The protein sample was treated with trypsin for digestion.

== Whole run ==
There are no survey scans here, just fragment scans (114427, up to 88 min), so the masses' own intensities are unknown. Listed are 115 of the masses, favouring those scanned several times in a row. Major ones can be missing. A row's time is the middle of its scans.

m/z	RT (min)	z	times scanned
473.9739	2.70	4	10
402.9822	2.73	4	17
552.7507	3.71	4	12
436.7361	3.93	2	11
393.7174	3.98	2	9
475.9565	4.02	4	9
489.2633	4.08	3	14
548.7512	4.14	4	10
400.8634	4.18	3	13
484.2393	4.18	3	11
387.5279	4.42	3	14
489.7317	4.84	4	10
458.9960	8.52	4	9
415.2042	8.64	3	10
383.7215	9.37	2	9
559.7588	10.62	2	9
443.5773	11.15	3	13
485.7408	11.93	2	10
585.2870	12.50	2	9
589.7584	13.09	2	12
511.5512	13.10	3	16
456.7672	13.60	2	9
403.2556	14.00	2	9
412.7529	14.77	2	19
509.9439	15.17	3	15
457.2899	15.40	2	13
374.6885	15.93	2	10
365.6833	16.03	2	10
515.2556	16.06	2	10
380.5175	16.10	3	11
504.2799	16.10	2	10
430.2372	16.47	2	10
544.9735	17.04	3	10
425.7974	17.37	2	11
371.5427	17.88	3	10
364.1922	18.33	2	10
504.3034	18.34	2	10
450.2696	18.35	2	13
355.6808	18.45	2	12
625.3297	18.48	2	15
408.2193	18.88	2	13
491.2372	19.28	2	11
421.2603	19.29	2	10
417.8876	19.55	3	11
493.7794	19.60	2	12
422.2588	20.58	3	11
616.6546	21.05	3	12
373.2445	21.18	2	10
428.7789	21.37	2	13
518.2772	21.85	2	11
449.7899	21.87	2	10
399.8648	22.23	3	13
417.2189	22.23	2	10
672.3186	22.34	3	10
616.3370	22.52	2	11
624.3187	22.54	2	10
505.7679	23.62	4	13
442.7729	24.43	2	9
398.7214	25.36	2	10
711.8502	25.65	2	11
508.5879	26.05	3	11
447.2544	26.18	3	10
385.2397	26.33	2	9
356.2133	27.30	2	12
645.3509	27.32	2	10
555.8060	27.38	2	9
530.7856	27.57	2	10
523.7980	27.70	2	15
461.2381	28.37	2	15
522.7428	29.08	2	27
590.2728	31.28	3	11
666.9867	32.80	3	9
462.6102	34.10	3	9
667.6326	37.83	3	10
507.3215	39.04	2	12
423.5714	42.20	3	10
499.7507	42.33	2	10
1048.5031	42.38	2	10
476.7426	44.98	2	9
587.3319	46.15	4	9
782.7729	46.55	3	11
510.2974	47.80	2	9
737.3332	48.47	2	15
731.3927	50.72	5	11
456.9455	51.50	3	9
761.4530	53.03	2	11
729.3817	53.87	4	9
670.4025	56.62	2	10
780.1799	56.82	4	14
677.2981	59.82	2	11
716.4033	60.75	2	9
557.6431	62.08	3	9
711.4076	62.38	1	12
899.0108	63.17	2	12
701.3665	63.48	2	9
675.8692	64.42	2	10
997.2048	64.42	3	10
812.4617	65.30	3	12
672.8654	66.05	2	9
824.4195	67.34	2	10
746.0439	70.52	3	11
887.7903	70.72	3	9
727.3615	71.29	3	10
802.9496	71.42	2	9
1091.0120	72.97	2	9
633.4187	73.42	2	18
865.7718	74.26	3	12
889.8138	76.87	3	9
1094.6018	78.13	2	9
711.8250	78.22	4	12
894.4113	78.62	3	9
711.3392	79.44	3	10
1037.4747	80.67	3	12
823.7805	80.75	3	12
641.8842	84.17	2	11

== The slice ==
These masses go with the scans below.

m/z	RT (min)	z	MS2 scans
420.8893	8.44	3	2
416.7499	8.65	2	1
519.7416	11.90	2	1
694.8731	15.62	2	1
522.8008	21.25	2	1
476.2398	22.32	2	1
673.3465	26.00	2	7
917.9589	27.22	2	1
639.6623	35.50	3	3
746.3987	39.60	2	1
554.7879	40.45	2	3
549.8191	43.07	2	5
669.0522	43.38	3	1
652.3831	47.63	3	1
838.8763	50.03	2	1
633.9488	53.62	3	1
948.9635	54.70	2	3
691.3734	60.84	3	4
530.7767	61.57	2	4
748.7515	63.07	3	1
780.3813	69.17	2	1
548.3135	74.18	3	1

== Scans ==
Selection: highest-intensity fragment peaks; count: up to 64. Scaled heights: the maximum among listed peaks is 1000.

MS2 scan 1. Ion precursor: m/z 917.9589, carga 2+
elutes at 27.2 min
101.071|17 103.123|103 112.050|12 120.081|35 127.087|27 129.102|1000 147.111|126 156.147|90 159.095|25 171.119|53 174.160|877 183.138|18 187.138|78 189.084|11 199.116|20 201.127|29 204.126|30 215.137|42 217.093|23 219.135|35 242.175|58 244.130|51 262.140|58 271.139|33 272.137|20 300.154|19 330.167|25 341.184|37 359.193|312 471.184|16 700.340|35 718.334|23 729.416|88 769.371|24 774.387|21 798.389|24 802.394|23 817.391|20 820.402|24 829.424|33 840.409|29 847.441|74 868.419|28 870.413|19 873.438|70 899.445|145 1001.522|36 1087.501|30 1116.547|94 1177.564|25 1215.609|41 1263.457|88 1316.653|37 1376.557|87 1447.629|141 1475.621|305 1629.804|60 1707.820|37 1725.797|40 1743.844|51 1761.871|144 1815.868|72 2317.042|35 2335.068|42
Peptide: TLDSTTVDSNAPLSEVGK with an M+1 precursor
Reliability: fairly high
Identified fragments: 129.102 = y1-H2O+, 147.111 = y1+, 215.137 = b2+, 330.167 = b3+, 700.340 = b7-H2O+, 729.416 = y7+, 1001.522 = y10+, 1087.501 = b11-H2O+, 1116.547 = y11+, 1215.609 = y12+, 1316.653 = y13+

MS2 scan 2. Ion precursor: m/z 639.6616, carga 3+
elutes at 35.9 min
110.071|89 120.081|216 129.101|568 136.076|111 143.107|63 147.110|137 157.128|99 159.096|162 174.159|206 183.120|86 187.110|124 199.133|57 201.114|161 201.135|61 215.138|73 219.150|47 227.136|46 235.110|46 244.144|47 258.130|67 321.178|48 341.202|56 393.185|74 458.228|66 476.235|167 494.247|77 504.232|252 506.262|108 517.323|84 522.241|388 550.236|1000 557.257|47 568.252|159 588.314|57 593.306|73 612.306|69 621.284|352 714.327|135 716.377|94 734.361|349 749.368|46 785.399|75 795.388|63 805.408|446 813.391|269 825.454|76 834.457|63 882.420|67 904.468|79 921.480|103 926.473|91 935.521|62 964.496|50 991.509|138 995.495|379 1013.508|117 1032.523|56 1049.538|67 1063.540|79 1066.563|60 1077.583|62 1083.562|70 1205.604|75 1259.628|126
Peptide: FVGHTGDVLSVAIDANSSK
Reliability: high
Identified fragments: 110.071 = imm(H), 120.081 = imm(F), 129.101 = y1-H2O+, 219.150 = a2+, 321.178 = y3+, 506.262 = y5+, 621.284 = y6+, 714.327 = b7+, 734.361 = y7+, 785.399 = a8+, 795.388 = b8-H2O+, 805.408 = y8+, 813.391 = b8+, 904.468 = y9+, 926.473 = b9+, 991.509 = y10+, 995.495 = b10-H2O+, 1013.508 = b10+

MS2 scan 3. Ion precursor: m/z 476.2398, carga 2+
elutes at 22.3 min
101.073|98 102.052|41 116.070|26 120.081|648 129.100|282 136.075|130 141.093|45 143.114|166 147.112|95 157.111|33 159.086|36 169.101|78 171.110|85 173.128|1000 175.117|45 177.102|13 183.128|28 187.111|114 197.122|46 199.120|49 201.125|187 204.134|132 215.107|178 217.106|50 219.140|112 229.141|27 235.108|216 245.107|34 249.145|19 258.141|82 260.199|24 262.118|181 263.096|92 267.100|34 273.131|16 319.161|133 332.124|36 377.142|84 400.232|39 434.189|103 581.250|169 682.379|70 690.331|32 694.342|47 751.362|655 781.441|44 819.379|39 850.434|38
Peptide: TVGLFDDGK
Reliability: high
Identified fragments: 120.081 = imm(F), 147.112 = y1+, 173.128 = a2+, 187.111 = y2-NH3+, 201.125 = b2+, 204.134 = y2+, 258.141 = b3+, 319.161 = y3+, 434.189 = y4+, 581.250 = y5+, 694.342 = y6+, 751.362 = y7+, 850.434 = y8+

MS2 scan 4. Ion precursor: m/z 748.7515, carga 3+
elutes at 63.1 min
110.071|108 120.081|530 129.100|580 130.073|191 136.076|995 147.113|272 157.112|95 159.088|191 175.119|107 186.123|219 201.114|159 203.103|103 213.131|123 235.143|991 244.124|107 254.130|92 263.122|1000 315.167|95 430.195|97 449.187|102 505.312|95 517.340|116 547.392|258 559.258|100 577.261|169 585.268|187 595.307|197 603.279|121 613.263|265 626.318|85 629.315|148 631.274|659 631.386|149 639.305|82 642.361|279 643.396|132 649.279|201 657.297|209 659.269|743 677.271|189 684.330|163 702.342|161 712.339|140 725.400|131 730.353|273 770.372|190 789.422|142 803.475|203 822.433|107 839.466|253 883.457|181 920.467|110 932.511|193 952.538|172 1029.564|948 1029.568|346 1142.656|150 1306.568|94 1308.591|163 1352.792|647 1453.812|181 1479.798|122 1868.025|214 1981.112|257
Peptide: YVLNSEGKPILPEGMLELIK with an M+1 precursor
Reliability: fairly high
Identified fragments: 136.076 = imm(Y), 147.113 = y1+, 235.143 = a2+, 315.167 = int(LNS), 657.297 = int(PEGMLE), 803.475 = y7+, 932.511 = y8+, 1029.564 = y9+, 1142.656 = y10+, 1352.792 = y12+, 1479.798 = b14-H2O+, 1868.025 = y17+, 1981.112 = y18+

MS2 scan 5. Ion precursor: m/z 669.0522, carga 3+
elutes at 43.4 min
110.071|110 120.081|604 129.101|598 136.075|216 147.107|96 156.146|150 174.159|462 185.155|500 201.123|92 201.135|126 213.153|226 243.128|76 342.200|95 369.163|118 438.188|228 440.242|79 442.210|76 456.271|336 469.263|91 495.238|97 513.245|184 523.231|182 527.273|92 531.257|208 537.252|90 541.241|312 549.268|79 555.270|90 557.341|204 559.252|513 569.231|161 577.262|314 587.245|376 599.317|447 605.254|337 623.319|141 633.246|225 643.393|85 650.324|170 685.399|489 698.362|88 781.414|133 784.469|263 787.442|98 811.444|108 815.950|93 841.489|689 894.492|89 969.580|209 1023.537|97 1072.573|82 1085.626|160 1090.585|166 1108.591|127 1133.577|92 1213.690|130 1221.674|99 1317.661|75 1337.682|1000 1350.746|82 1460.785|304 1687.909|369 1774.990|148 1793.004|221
Peptide: LVELLSHQSTLVQTPALR
Reliability: high
Identified fragments: 110.071 = imm(H), 342.200 = b3+, 557.341 = y5+, 685.399 = y6+, 784.469 = y7+, 1085.626 = y10+, 1090.585 = b10-H2O+, 1108.591 = b10+, 1213.690 = y11+, 1221.674 = b11+, 1350.746 = y12+, 1774.990 = y16-H2O+, 1793.004 = y16+

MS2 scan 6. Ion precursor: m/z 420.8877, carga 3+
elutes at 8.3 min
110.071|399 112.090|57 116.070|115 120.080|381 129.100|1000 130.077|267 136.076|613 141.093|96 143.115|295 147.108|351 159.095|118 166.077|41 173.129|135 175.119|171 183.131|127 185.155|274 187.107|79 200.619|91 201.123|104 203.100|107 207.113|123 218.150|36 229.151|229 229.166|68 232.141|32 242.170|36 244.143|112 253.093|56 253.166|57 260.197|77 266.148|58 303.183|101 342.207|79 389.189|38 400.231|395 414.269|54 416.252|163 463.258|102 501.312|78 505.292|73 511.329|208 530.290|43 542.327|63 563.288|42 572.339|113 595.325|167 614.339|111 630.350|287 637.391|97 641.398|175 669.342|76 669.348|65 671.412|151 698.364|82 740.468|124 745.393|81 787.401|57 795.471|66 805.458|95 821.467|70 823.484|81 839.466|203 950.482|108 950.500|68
Peptide: KHGIDFYPAGR
Reliability: high
Identified fragments: 110.071 = imm(H), 120.080 = imm(F), 136.076 = imm(Y), 175.119 = y1+, 200.619 = y4++, 232.141 = y2+, 400.231 = y4+, 563.288 = y5+, 698.364 = b6+

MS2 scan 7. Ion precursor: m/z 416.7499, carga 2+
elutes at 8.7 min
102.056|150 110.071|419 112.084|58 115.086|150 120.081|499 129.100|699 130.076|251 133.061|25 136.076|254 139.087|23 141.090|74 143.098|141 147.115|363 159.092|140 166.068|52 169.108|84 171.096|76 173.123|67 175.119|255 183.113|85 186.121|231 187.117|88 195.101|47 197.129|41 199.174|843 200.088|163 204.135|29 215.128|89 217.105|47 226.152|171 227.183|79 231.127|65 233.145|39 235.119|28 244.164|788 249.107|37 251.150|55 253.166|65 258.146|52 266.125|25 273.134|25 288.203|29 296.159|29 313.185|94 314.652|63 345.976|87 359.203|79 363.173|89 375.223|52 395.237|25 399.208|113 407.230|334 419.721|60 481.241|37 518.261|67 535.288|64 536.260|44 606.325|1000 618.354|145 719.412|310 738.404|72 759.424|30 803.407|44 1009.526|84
Peptide: LIAQYPK
Reliability: fairly high
Alternative assignments: LLAQYPK (very low)
Identified fragments (first sequence): 136.076 = imm(Y), 147.115 = y1+, 244.164 = y2+, 313.185 = int(IAQ), 407.230 = y3+, 518.261 = y4-NH3+, 535.288 = y4+, 606.325 = y5+, 719.412 = y6+

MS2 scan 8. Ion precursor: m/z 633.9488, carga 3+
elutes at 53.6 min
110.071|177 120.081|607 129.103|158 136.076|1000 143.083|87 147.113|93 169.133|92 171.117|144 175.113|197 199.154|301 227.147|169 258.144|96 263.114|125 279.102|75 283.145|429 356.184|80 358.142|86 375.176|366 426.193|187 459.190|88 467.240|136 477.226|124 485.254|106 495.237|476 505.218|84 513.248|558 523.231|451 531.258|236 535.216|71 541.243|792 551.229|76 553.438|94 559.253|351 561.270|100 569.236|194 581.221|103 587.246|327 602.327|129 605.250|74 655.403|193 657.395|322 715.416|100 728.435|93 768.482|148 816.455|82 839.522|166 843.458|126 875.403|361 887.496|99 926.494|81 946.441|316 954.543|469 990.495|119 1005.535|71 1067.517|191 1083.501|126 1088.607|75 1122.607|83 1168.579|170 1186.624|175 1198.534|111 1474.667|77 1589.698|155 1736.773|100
Peptide: YFDYLDHAGGFFYER
Reliability: medium
Identified fragments: 110.071 = imm(H), 120.081 = imm(F), 136.076 = imm(Y), 283.145 = a2+, 587.246 = int(FFYE), 875.403 = y7+, 946.441 = y8+, 1083.501 = y9+, 1198.534 = y10+, 1474.667 = y12+, 1589.698 = y13+, 1736.773 = y14+

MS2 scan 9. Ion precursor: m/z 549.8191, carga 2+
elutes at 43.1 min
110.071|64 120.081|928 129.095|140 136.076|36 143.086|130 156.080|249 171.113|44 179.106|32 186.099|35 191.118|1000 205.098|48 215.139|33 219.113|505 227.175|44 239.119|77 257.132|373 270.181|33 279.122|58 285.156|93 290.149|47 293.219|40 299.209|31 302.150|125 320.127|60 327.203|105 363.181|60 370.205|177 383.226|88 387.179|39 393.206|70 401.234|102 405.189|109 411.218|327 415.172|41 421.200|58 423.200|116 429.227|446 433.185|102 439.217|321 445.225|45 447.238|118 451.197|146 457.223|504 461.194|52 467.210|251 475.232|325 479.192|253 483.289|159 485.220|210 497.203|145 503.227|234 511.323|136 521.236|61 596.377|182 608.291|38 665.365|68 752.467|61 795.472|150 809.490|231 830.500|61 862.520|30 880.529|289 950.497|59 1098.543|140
Peptide: AFAGGVIIITH
Reliability: high
Identified fragments: 110.071 = imm(H), 120.081 = imm(F), 156.080 = y1+, 191.118 = a2+, 219.113 = b2+, 270.181 = int(GVI), 285.156 = int(AGGV), 290.149 = b3+, 327.203 = int(GGVI), 370.205 = y3+, 483.289 = y4+, 596.377 = y5+, 752.467 = y7+, 809.490 = y8+, 862.520 = y9-H2O+, 880.529 = y9+

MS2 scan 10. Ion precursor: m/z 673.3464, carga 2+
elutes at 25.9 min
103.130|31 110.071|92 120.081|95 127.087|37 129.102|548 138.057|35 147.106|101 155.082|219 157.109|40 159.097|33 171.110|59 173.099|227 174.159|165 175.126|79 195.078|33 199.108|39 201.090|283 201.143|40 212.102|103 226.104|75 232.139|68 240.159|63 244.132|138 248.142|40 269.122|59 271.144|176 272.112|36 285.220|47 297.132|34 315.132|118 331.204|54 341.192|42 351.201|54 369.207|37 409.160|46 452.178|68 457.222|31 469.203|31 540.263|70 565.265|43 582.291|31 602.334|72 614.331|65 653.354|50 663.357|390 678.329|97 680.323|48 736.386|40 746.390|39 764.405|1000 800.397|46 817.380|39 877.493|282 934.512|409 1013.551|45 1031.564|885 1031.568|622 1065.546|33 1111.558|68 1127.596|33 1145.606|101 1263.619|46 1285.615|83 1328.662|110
Peptide: AENPGITFGQVGR
Reliability: high
Identified fragments: 120.081 = imm(F), 127.087 = int(PG-CO), 155.082 = int(PG), 157.109 = y1-H2O+, 201.090 = b2+, 212.102 = int(NP), 232.139 = y2+, 269.122 = int(NPG), 315.132 = b3+, 331.204 = y3+, 452.178 = b5-NH3+, 469.203 = b5+, 565.265 = b6-NH3+, 582.291 = b6+, 663.357 = y6+, 746.390 = y7-H2O+, 764.405 = y7+, 877.493 = y8+, 934.512 = y9+, 1013.551 = y10-H2O+, 1031.564 = y10+, 1127.596 = y11-H2O+, 1145.606 = y11+

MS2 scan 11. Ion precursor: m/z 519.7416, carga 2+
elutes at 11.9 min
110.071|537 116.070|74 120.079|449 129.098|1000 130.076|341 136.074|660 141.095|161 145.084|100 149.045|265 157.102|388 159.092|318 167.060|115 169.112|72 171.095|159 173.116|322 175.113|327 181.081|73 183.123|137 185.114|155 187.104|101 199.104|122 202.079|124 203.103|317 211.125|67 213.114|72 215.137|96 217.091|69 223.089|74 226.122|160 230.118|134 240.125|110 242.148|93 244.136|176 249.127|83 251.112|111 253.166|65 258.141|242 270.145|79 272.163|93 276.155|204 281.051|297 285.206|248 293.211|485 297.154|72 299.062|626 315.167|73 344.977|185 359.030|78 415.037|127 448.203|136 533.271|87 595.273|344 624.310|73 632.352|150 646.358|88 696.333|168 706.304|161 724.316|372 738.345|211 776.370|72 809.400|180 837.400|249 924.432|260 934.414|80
Peptide: NSLEFGDEK
Reliability: high
Identified fragments: 120.079 = imm(F), 276.155 = y2+, 297.154 = b3-H2O+, 315.167 = b3+, 448.203 = y4+, 595.273 = y5+, 706.304 = y6-H2O+, 724.316 = y6+, 837.400 = y7+, 924.432 = y8+

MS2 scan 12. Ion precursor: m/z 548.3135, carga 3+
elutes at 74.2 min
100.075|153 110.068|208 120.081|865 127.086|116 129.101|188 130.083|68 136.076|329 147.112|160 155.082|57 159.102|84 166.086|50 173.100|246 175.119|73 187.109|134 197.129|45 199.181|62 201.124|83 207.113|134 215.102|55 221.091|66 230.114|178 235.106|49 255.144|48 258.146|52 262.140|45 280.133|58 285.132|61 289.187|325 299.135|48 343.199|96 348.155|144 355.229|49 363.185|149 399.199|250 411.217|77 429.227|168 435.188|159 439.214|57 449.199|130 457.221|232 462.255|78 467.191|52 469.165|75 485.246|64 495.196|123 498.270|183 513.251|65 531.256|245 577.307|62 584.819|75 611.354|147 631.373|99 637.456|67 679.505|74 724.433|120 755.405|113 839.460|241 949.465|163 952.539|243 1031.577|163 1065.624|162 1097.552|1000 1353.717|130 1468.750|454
Peptide: FSTQLLLDILVHDK with an M+1 precursor
Reliability: low
Alternative assignments: FSTQLLLDLLVHDK with an M+1 precursor (low)
Identified fragments (first sequence): 110.068 = imm(H), 120.081 = imm(F), 129.101 = y1-H2O+, 147.112 = y1+, 207.113 = a2+, 235.106 = b2+, 262.140 = y2+, 343.199 = int(TQL), 399.199 = y3+, 498.270 = y4+, 577.307 = b5+, 611.354 = y5+, 724.433 = y6+, 839.460 = y7+, 952.539 = y8+, 1031.577 = b9+, 1065.624 = y9+

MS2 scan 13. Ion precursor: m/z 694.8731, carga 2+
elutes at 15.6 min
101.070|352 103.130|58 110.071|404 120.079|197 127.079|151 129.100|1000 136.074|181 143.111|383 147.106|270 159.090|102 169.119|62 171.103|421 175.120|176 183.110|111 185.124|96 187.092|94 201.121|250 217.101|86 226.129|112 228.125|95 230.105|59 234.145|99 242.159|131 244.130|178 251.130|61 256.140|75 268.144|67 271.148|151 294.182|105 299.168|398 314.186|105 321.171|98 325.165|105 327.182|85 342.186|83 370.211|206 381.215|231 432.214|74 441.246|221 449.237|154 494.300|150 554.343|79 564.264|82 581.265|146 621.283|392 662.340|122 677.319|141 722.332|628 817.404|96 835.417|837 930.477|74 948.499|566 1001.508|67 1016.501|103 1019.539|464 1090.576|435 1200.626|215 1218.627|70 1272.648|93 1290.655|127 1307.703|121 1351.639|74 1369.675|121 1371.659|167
Peptide: AVQAAILTGDQSSK
Reliability: high
Identified fragments: 101.070 = imm(Q), 234.145 = y2+, 299.168 = b3+, 370.211 = b4+, 432.214 = y4-NH3+, 441.246 = b5+, 449.237 = y4+, 564.264 = y5+, 621.283 = y6+, 722.332 = y7+, 817.404 = y8-H2O+, 835.417 = y8+, 930.477 = y9-H2O+, 948.499 = y9+, 1019.539 = y10+, 1090.576 = y11+, 1200.626 = y12-H2O+, 1218.627 = y12+

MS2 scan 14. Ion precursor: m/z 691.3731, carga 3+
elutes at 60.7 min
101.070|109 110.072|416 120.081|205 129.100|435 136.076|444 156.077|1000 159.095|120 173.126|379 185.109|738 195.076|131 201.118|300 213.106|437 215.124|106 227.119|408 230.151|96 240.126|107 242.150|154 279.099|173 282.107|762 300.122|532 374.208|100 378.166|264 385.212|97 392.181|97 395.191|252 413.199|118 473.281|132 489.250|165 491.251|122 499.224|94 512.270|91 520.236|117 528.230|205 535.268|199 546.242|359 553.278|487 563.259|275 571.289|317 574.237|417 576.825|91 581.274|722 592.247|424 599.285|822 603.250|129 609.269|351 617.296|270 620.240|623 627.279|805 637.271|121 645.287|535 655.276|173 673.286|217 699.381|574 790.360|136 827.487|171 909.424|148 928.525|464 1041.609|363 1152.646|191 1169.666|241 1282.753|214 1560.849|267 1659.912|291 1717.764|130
Peptide: DPSLVDYIQITKPIYVAH
Reliability: high
Identified fragments: 101.070 = imm(Q), 110.072 = imm(H), 136.076 = imm(Y), 156.077 = y1+, 195.076 = b2-H2O+, 282.107 = b3-H2O+, 300.122 = b3+, 374.208 = int(PIY), 378.166 = int(VDY), 392.181 = int(DYI), 395.191 = b4-H2O+, 413.199 = b4+, 489.250 = y4+, 491.251 = int(LVDY), 512.270 = b5+, 520.236 = int(DYIQ), 576.825 = y10-NH3++, 699.381 = y6+, 790.360 = b7+, 827.487 = y7+, 928.525 = y8+, 1041.609 = y9+, 1152.646 = y10-NH3+, 1169.666 = y10+, 1282.753 = y11+, 1560.849 = y13+, 1659.912 = y14+

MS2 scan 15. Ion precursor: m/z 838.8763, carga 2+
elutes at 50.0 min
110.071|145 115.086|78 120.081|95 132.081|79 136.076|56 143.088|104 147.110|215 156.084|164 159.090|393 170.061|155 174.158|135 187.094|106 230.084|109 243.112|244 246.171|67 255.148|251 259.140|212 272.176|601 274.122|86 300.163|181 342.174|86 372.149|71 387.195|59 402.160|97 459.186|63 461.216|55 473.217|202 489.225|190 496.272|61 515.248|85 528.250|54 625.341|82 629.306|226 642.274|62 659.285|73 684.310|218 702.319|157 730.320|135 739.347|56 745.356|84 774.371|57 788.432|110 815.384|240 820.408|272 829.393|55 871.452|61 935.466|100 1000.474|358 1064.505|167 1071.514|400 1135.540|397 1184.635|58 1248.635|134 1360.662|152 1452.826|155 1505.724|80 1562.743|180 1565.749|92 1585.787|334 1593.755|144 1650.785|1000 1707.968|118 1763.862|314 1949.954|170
Peptide: AANDSFAANWGVMVSH
Reliability: high
Identified fragments: 110.071 = imm(H), 115.086 = a2+, 120.081 = imm(F), 159.090 = imm(W), 243.112 = y2+, 342.174 = y3+, 372.149 = b4+, 459.186 = b5+, 473.217 = y4+, 629.306 = y6+, 659.285 = b7-H2O+, 702.319 = y13-NH3++, 730.320 = b8-H2O+, 815.384 = y7+, 1000.474 = y9+, 1071.514 = y10+

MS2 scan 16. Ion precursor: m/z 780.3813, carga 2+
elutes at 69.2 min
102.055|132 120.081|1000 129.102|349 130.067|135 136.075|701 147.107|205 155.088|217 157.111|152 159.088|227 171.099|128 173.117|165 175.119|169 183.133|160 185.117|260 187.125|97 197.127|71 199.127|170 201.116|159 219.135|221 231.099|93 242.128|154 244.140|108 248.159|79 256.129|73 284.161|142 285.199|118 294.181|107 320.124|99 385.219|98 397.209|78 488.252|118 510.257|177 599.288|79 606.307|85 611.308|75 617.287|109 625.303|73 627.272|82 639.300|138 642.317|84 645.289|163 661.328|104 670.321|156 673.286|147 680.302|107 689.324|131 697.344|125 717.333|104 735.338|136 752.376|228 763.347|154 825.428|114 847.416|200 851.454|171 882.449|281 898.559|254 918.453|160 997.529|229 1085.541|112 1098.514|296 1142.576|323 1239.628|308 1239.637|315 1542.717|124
Peptide: N(+0.98)GFPGSFVIESEFK with an M+1 precursor
Reliability: fairly high
Identified fragments: 102.055 = imm(E), 120.081 = imm(F), 129.102 = y1-H2O+, 294.181 = y2+, 320.124 = b3+, 488.252 = int(PGSFV), 510.257 = y4+, 611.308 = y11-H2O++, 639.300 = y5+, 752.376 = y6+, 851.454 = y7+, 1142.576 = y10+, 1239.628 = y11+

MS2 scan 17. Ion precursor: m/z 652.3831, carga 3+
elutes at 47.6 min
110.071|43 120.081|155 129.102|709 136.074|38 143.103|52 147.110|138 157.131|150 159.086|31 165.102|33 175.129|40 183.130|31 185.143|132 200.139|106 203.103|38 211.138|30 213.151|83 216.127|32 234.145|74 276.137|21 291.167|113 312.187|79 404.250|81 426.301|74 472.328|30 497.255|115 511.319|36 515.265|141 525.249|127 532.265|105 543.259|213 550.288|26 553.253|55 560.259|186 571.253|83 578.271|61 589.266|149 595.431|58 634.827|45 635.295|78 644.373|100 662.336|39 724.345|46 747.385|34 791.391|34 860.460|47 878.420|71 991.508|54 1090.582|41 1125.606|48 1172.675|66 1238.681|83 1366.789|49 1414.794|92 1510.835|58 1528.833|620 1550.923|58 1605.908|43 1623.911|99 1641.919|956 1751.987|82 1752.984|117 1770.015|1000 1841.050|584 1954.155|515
Peptide: LAKLNQLLRIEEELGSK with an M+1 precursor
Reliability: high
Identified fragments: 129.102 = y1-H2O+, 147.110 = y1+, 200.139 = int(AK), 234.145 = y2+, 291.167 = y3+, 404.250 = y4+, 662.336 = y6+, 1414.794 = y12+, 1510.835 = y13-H2O+, 1528.833 = y13+, 1623.911 = y14-H2O+, 1641.919 = y14+, 1752.984 = y15-NH3+, 1770.015 = y15+, 1841.050 = y16+

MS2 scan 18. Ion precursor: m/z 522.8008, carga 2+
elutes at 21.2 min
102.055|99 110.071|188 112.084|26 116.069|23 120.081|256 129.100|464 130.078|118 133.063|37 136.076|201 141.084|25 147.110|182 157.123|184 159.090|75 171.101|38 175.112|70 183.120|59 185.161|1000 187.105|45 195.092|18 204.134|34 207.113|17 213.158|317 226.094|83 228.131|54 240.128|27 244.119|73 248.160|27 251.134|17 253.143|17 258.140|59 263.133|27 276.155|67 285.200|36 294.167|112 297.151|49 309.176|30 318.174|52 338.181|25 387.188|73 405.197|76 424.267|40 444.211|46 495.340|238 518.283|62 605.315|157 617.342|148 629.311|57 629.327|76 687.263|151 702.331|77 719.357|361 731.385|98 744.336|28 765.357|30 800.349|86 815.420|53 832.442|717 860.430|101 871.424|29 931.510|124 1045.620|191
Peptide: LVINSLEEK
Reliability: high
Identified fragments: 102.055 = imm(E), 213.158 = b2+, 251.134 = y4-NH3++, 276.155 = y2+, 387.188 = y3-H2O+, 405.197 = y3+, 444.211 = int(NSLE), 518.283 = y4+, 605.315 = y5+, 702.331 = y6-NH3+, 719.357 = y6+, 815.420 = y7-NH3+, 832.442 = y7+, 931.510 = y8+

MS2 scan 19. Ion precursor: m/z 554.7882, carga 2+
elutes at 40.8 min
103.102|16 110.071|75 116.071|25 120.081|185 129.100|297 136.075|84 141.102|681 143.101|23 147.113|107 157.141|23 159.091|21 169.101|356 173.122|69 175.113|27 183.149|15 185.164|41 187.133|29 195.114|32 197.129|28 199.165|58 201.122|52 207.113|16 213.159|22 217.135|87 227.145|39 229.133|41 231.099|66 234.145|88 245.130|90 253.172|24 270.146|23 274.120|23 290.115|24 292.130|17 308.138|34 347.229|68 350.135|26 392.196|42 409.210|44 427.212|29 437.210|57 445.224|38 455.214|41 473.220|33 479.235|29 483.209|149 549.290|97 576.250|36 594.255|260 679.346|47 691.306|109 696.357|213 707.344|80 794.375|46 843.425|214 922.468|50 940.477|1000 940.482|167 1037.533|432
Peptide: APPFFSDISK
Reliability: high
Identified fragments: 120.081 = imm(F), 141.102 = a2+, 147.113 = y1+, 195.114 = int(PP), 201.122 = int(IS), 217.135 = int(PF-CO), 234.145 = y2+, 245.130 = int(PF), 347.229 = y3+, 350.135 = int(FSD), 392.196 = int(PFF), 549.290 = y5+, 594.255 = int(PFFSD), 691.306 = int(PPFFSD), 696.357 = y6+, 707.344 = int(PFFSDI), 843.425 = y7+, 922.468 = y8-H2O+, 940.477 = y8+, 1037.533 = y9+

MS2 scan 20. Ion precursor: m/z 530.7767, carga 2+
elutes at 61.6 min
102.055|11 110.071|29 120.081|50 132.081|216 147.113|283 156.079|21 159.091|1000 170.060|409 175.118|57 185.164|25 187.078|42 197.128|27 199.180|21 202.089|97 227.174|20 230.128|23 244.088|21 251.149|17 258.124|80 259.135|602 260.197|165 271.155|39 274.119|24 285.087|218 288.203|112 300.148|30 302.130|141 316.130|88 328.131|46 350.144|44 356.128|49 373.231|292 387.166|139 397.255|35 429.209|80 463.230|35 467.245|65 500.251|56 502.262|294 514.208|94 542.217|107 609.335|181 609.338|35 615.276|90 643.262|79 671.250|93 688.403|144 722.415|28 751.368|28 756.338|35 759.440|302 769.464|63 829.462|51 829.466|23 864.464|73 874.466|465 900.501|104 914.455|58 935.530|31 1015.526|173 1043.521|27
Peptide: WDAWELLK
Reliability: fairly high
Identified fragments: 102.055 = imm(E), 147.113 = y1+, 159.091 = imm(W), 260.197 = y2+, 274.119 = a2+, 387.166 = int(AWE), 500.251 = int(AWEL), 688.403 = y5+, 759.440 = y6+, 874.466 = y7+

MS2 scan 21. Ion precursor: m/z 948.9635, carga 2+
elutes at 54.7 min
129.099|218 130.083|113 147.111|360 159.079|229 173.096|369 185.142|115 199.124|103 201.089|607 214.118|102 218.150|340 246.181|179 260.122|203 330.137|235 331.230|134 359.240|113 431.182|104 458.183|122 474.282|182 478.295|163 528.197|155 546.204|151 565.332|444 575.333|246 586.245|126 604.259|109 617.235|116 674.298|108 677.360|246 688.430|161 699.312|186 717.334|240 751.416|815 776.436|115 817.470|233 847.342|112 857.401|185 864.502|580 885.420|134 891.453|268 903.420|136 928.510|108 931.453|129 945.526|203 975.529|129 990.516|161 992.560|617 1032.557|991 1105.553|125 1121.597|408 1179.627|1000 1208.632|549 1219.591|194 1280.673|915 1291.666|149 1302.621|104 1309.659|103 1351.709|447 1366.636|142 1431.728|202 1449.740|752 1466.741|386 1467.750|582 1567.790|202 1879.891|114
Peptide: AEETDATFSQELTDIVK
Reliability: fairly high
Identified fragments: 147.111 = y1+, 201.089 = b2+, 246.181 = y2+, 431.182 = b4+, 528.197 = b5-H2O+, 546.204 = b5+, 575.333 = y5+, 617.235 = b6+, 688.430 = y6+, 817.470 = y7+, 847.342 = b8-H2O+, 928.510 = y8-NH3+, 945.526 = y8+, 1032.557 = y9+, 1179.627 = y10+, 1280.673 = y11+, 1351.709 = y12+, 1466.741 = y13+, 1467.750 = y13+ isotope, 1567.790 = y14+

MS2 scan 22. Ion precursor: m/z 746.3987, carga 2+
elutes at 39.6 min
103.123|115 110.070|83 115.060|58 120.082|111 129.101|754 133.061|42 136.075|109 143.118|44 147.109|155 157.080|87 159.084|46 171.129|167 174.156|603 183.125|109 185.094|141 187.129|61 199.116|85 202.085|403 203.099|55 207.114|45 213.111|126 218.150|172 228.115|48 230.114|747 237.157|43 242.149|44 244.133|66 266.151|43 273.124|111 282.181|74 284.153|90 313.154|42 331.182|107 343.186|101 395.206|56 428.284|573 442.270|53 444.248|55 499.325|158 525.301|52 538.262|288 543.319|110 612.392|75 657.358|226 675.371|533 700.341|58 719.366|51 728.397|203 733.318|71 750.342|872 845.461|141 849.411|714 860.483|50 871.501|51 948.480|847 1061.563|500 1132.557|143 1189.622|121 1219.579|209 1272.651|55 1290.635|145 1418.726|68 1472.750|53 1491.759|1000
Peptide: VTTQLVVPDSFER with an M+1 precursor
Reliability: high
Identified fragments: 120.082 = imm(F), 442.270 = int(TQLV), 444.248 = int(TTQL), 525.301 = b5-H2O+, 538.262 = y4+, 543.319 = b5+, 733.318 = y6-NH3+, 750.342 = y6+, 849.411 = y7+, 948.480 = y8+, 1061.563 = y9+, 1189.622 = y10+, 1272.651 = y11-H2O+

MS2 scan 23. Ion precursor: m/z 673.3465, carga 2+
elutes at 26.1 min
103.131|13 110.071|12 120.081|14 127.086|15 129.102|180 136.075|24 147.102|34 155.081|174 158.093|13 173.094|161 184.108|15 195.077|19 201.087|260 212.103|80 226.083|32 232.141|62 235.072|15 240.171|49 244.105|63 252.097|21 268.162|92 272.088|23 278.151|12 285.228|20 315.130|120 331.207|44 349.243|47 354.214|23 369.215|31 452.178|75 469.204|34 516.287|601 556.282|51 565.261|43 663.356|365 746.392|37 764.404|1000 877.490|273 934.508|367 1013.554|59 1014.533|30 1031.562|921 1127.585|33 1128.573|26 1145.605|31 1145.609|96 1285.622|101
The same precursor as scan 10 and at about the same time. Shared peaks include scan 10's y2+, y3+, y6+, y7+, y8+, y9+, y10+ and y11+.
Peptide: AENPGITFGQVGR
Reliability: high
Identified fragments: 120.081 = imm(F), 127.086 = int(PG-CO), 155.081 = int(PG), 158.093 = y1-NH3+, 173.094 = a2+, 184.108 = int(NP-CO), 201.087 = b2+, 212.103 = int(NP), 232.141 = y2+, 315.130 = b3+, 331.207 = y3+, 369.215 = int(PGIT), 452.178 = b5-NH3+, 469.204 = b5+, 516.287 = y5+, 565.261 = b6-NH3+, 663.356 = y6+, 746.392 = y7-H2O+, 764.404 = y7+, 877.490 = y8+, 934.508 = y9+, 1013.554 = y10-H2O+, 1014.533 = y10-NH3+, 1031.562 = y10+, 1127.585 = y11-H2O+, 1128.573 = y11-NH3+, 1145.605 = y11+

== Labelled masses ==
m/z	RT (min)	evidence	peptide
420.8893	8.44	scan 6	KHGIDFYPAGR
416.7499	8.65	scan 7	LIAQYPK
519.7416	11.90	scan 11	NSLEFGDEK
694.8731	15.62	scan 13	AVQAAILTGDQSSK
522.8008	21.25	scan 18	LVINSLEEK
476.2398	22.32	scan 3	TVGLFDDGK
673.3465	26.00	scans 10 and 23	AENPGITFGQVGR
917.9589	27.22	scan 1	TLDSTTVDSNAPLSEVGK with an M+1 precursor
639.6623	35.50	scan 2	FVGHTGDVLSVAIDANSSK
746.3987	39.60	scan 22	VTTQLVVPDSFER with an M+1 precursor
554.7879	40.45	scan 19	APPFFSDISK
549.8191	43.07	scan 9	AFAGGVIIITH
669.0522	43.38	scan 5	LVELLSHQSTLVQTPALR
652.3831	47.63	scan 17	LAKLNQLLRIEEELGSK with an M+1 precursor
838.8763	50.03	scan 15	AANDSFAANWGVMVSH
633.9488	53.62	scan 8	YFDYLDHAGGFFYER (uncertain)
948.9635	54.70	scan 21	AEETDATFSQELTDIVK
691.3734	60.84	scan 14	DPSLVDYIQITKPIYVAH
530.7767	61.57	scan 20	WDAWELLK
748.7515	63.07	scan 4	YVLNSEGKPILPEGMLELIK with an M+1 precursor
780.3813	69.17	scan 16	N(+0.98)GFPGSFVIESEFK with an M+1 precursor
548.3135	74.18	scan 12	FSTQLLLDILVHDK with an M+1 precursor (I or L uncertain)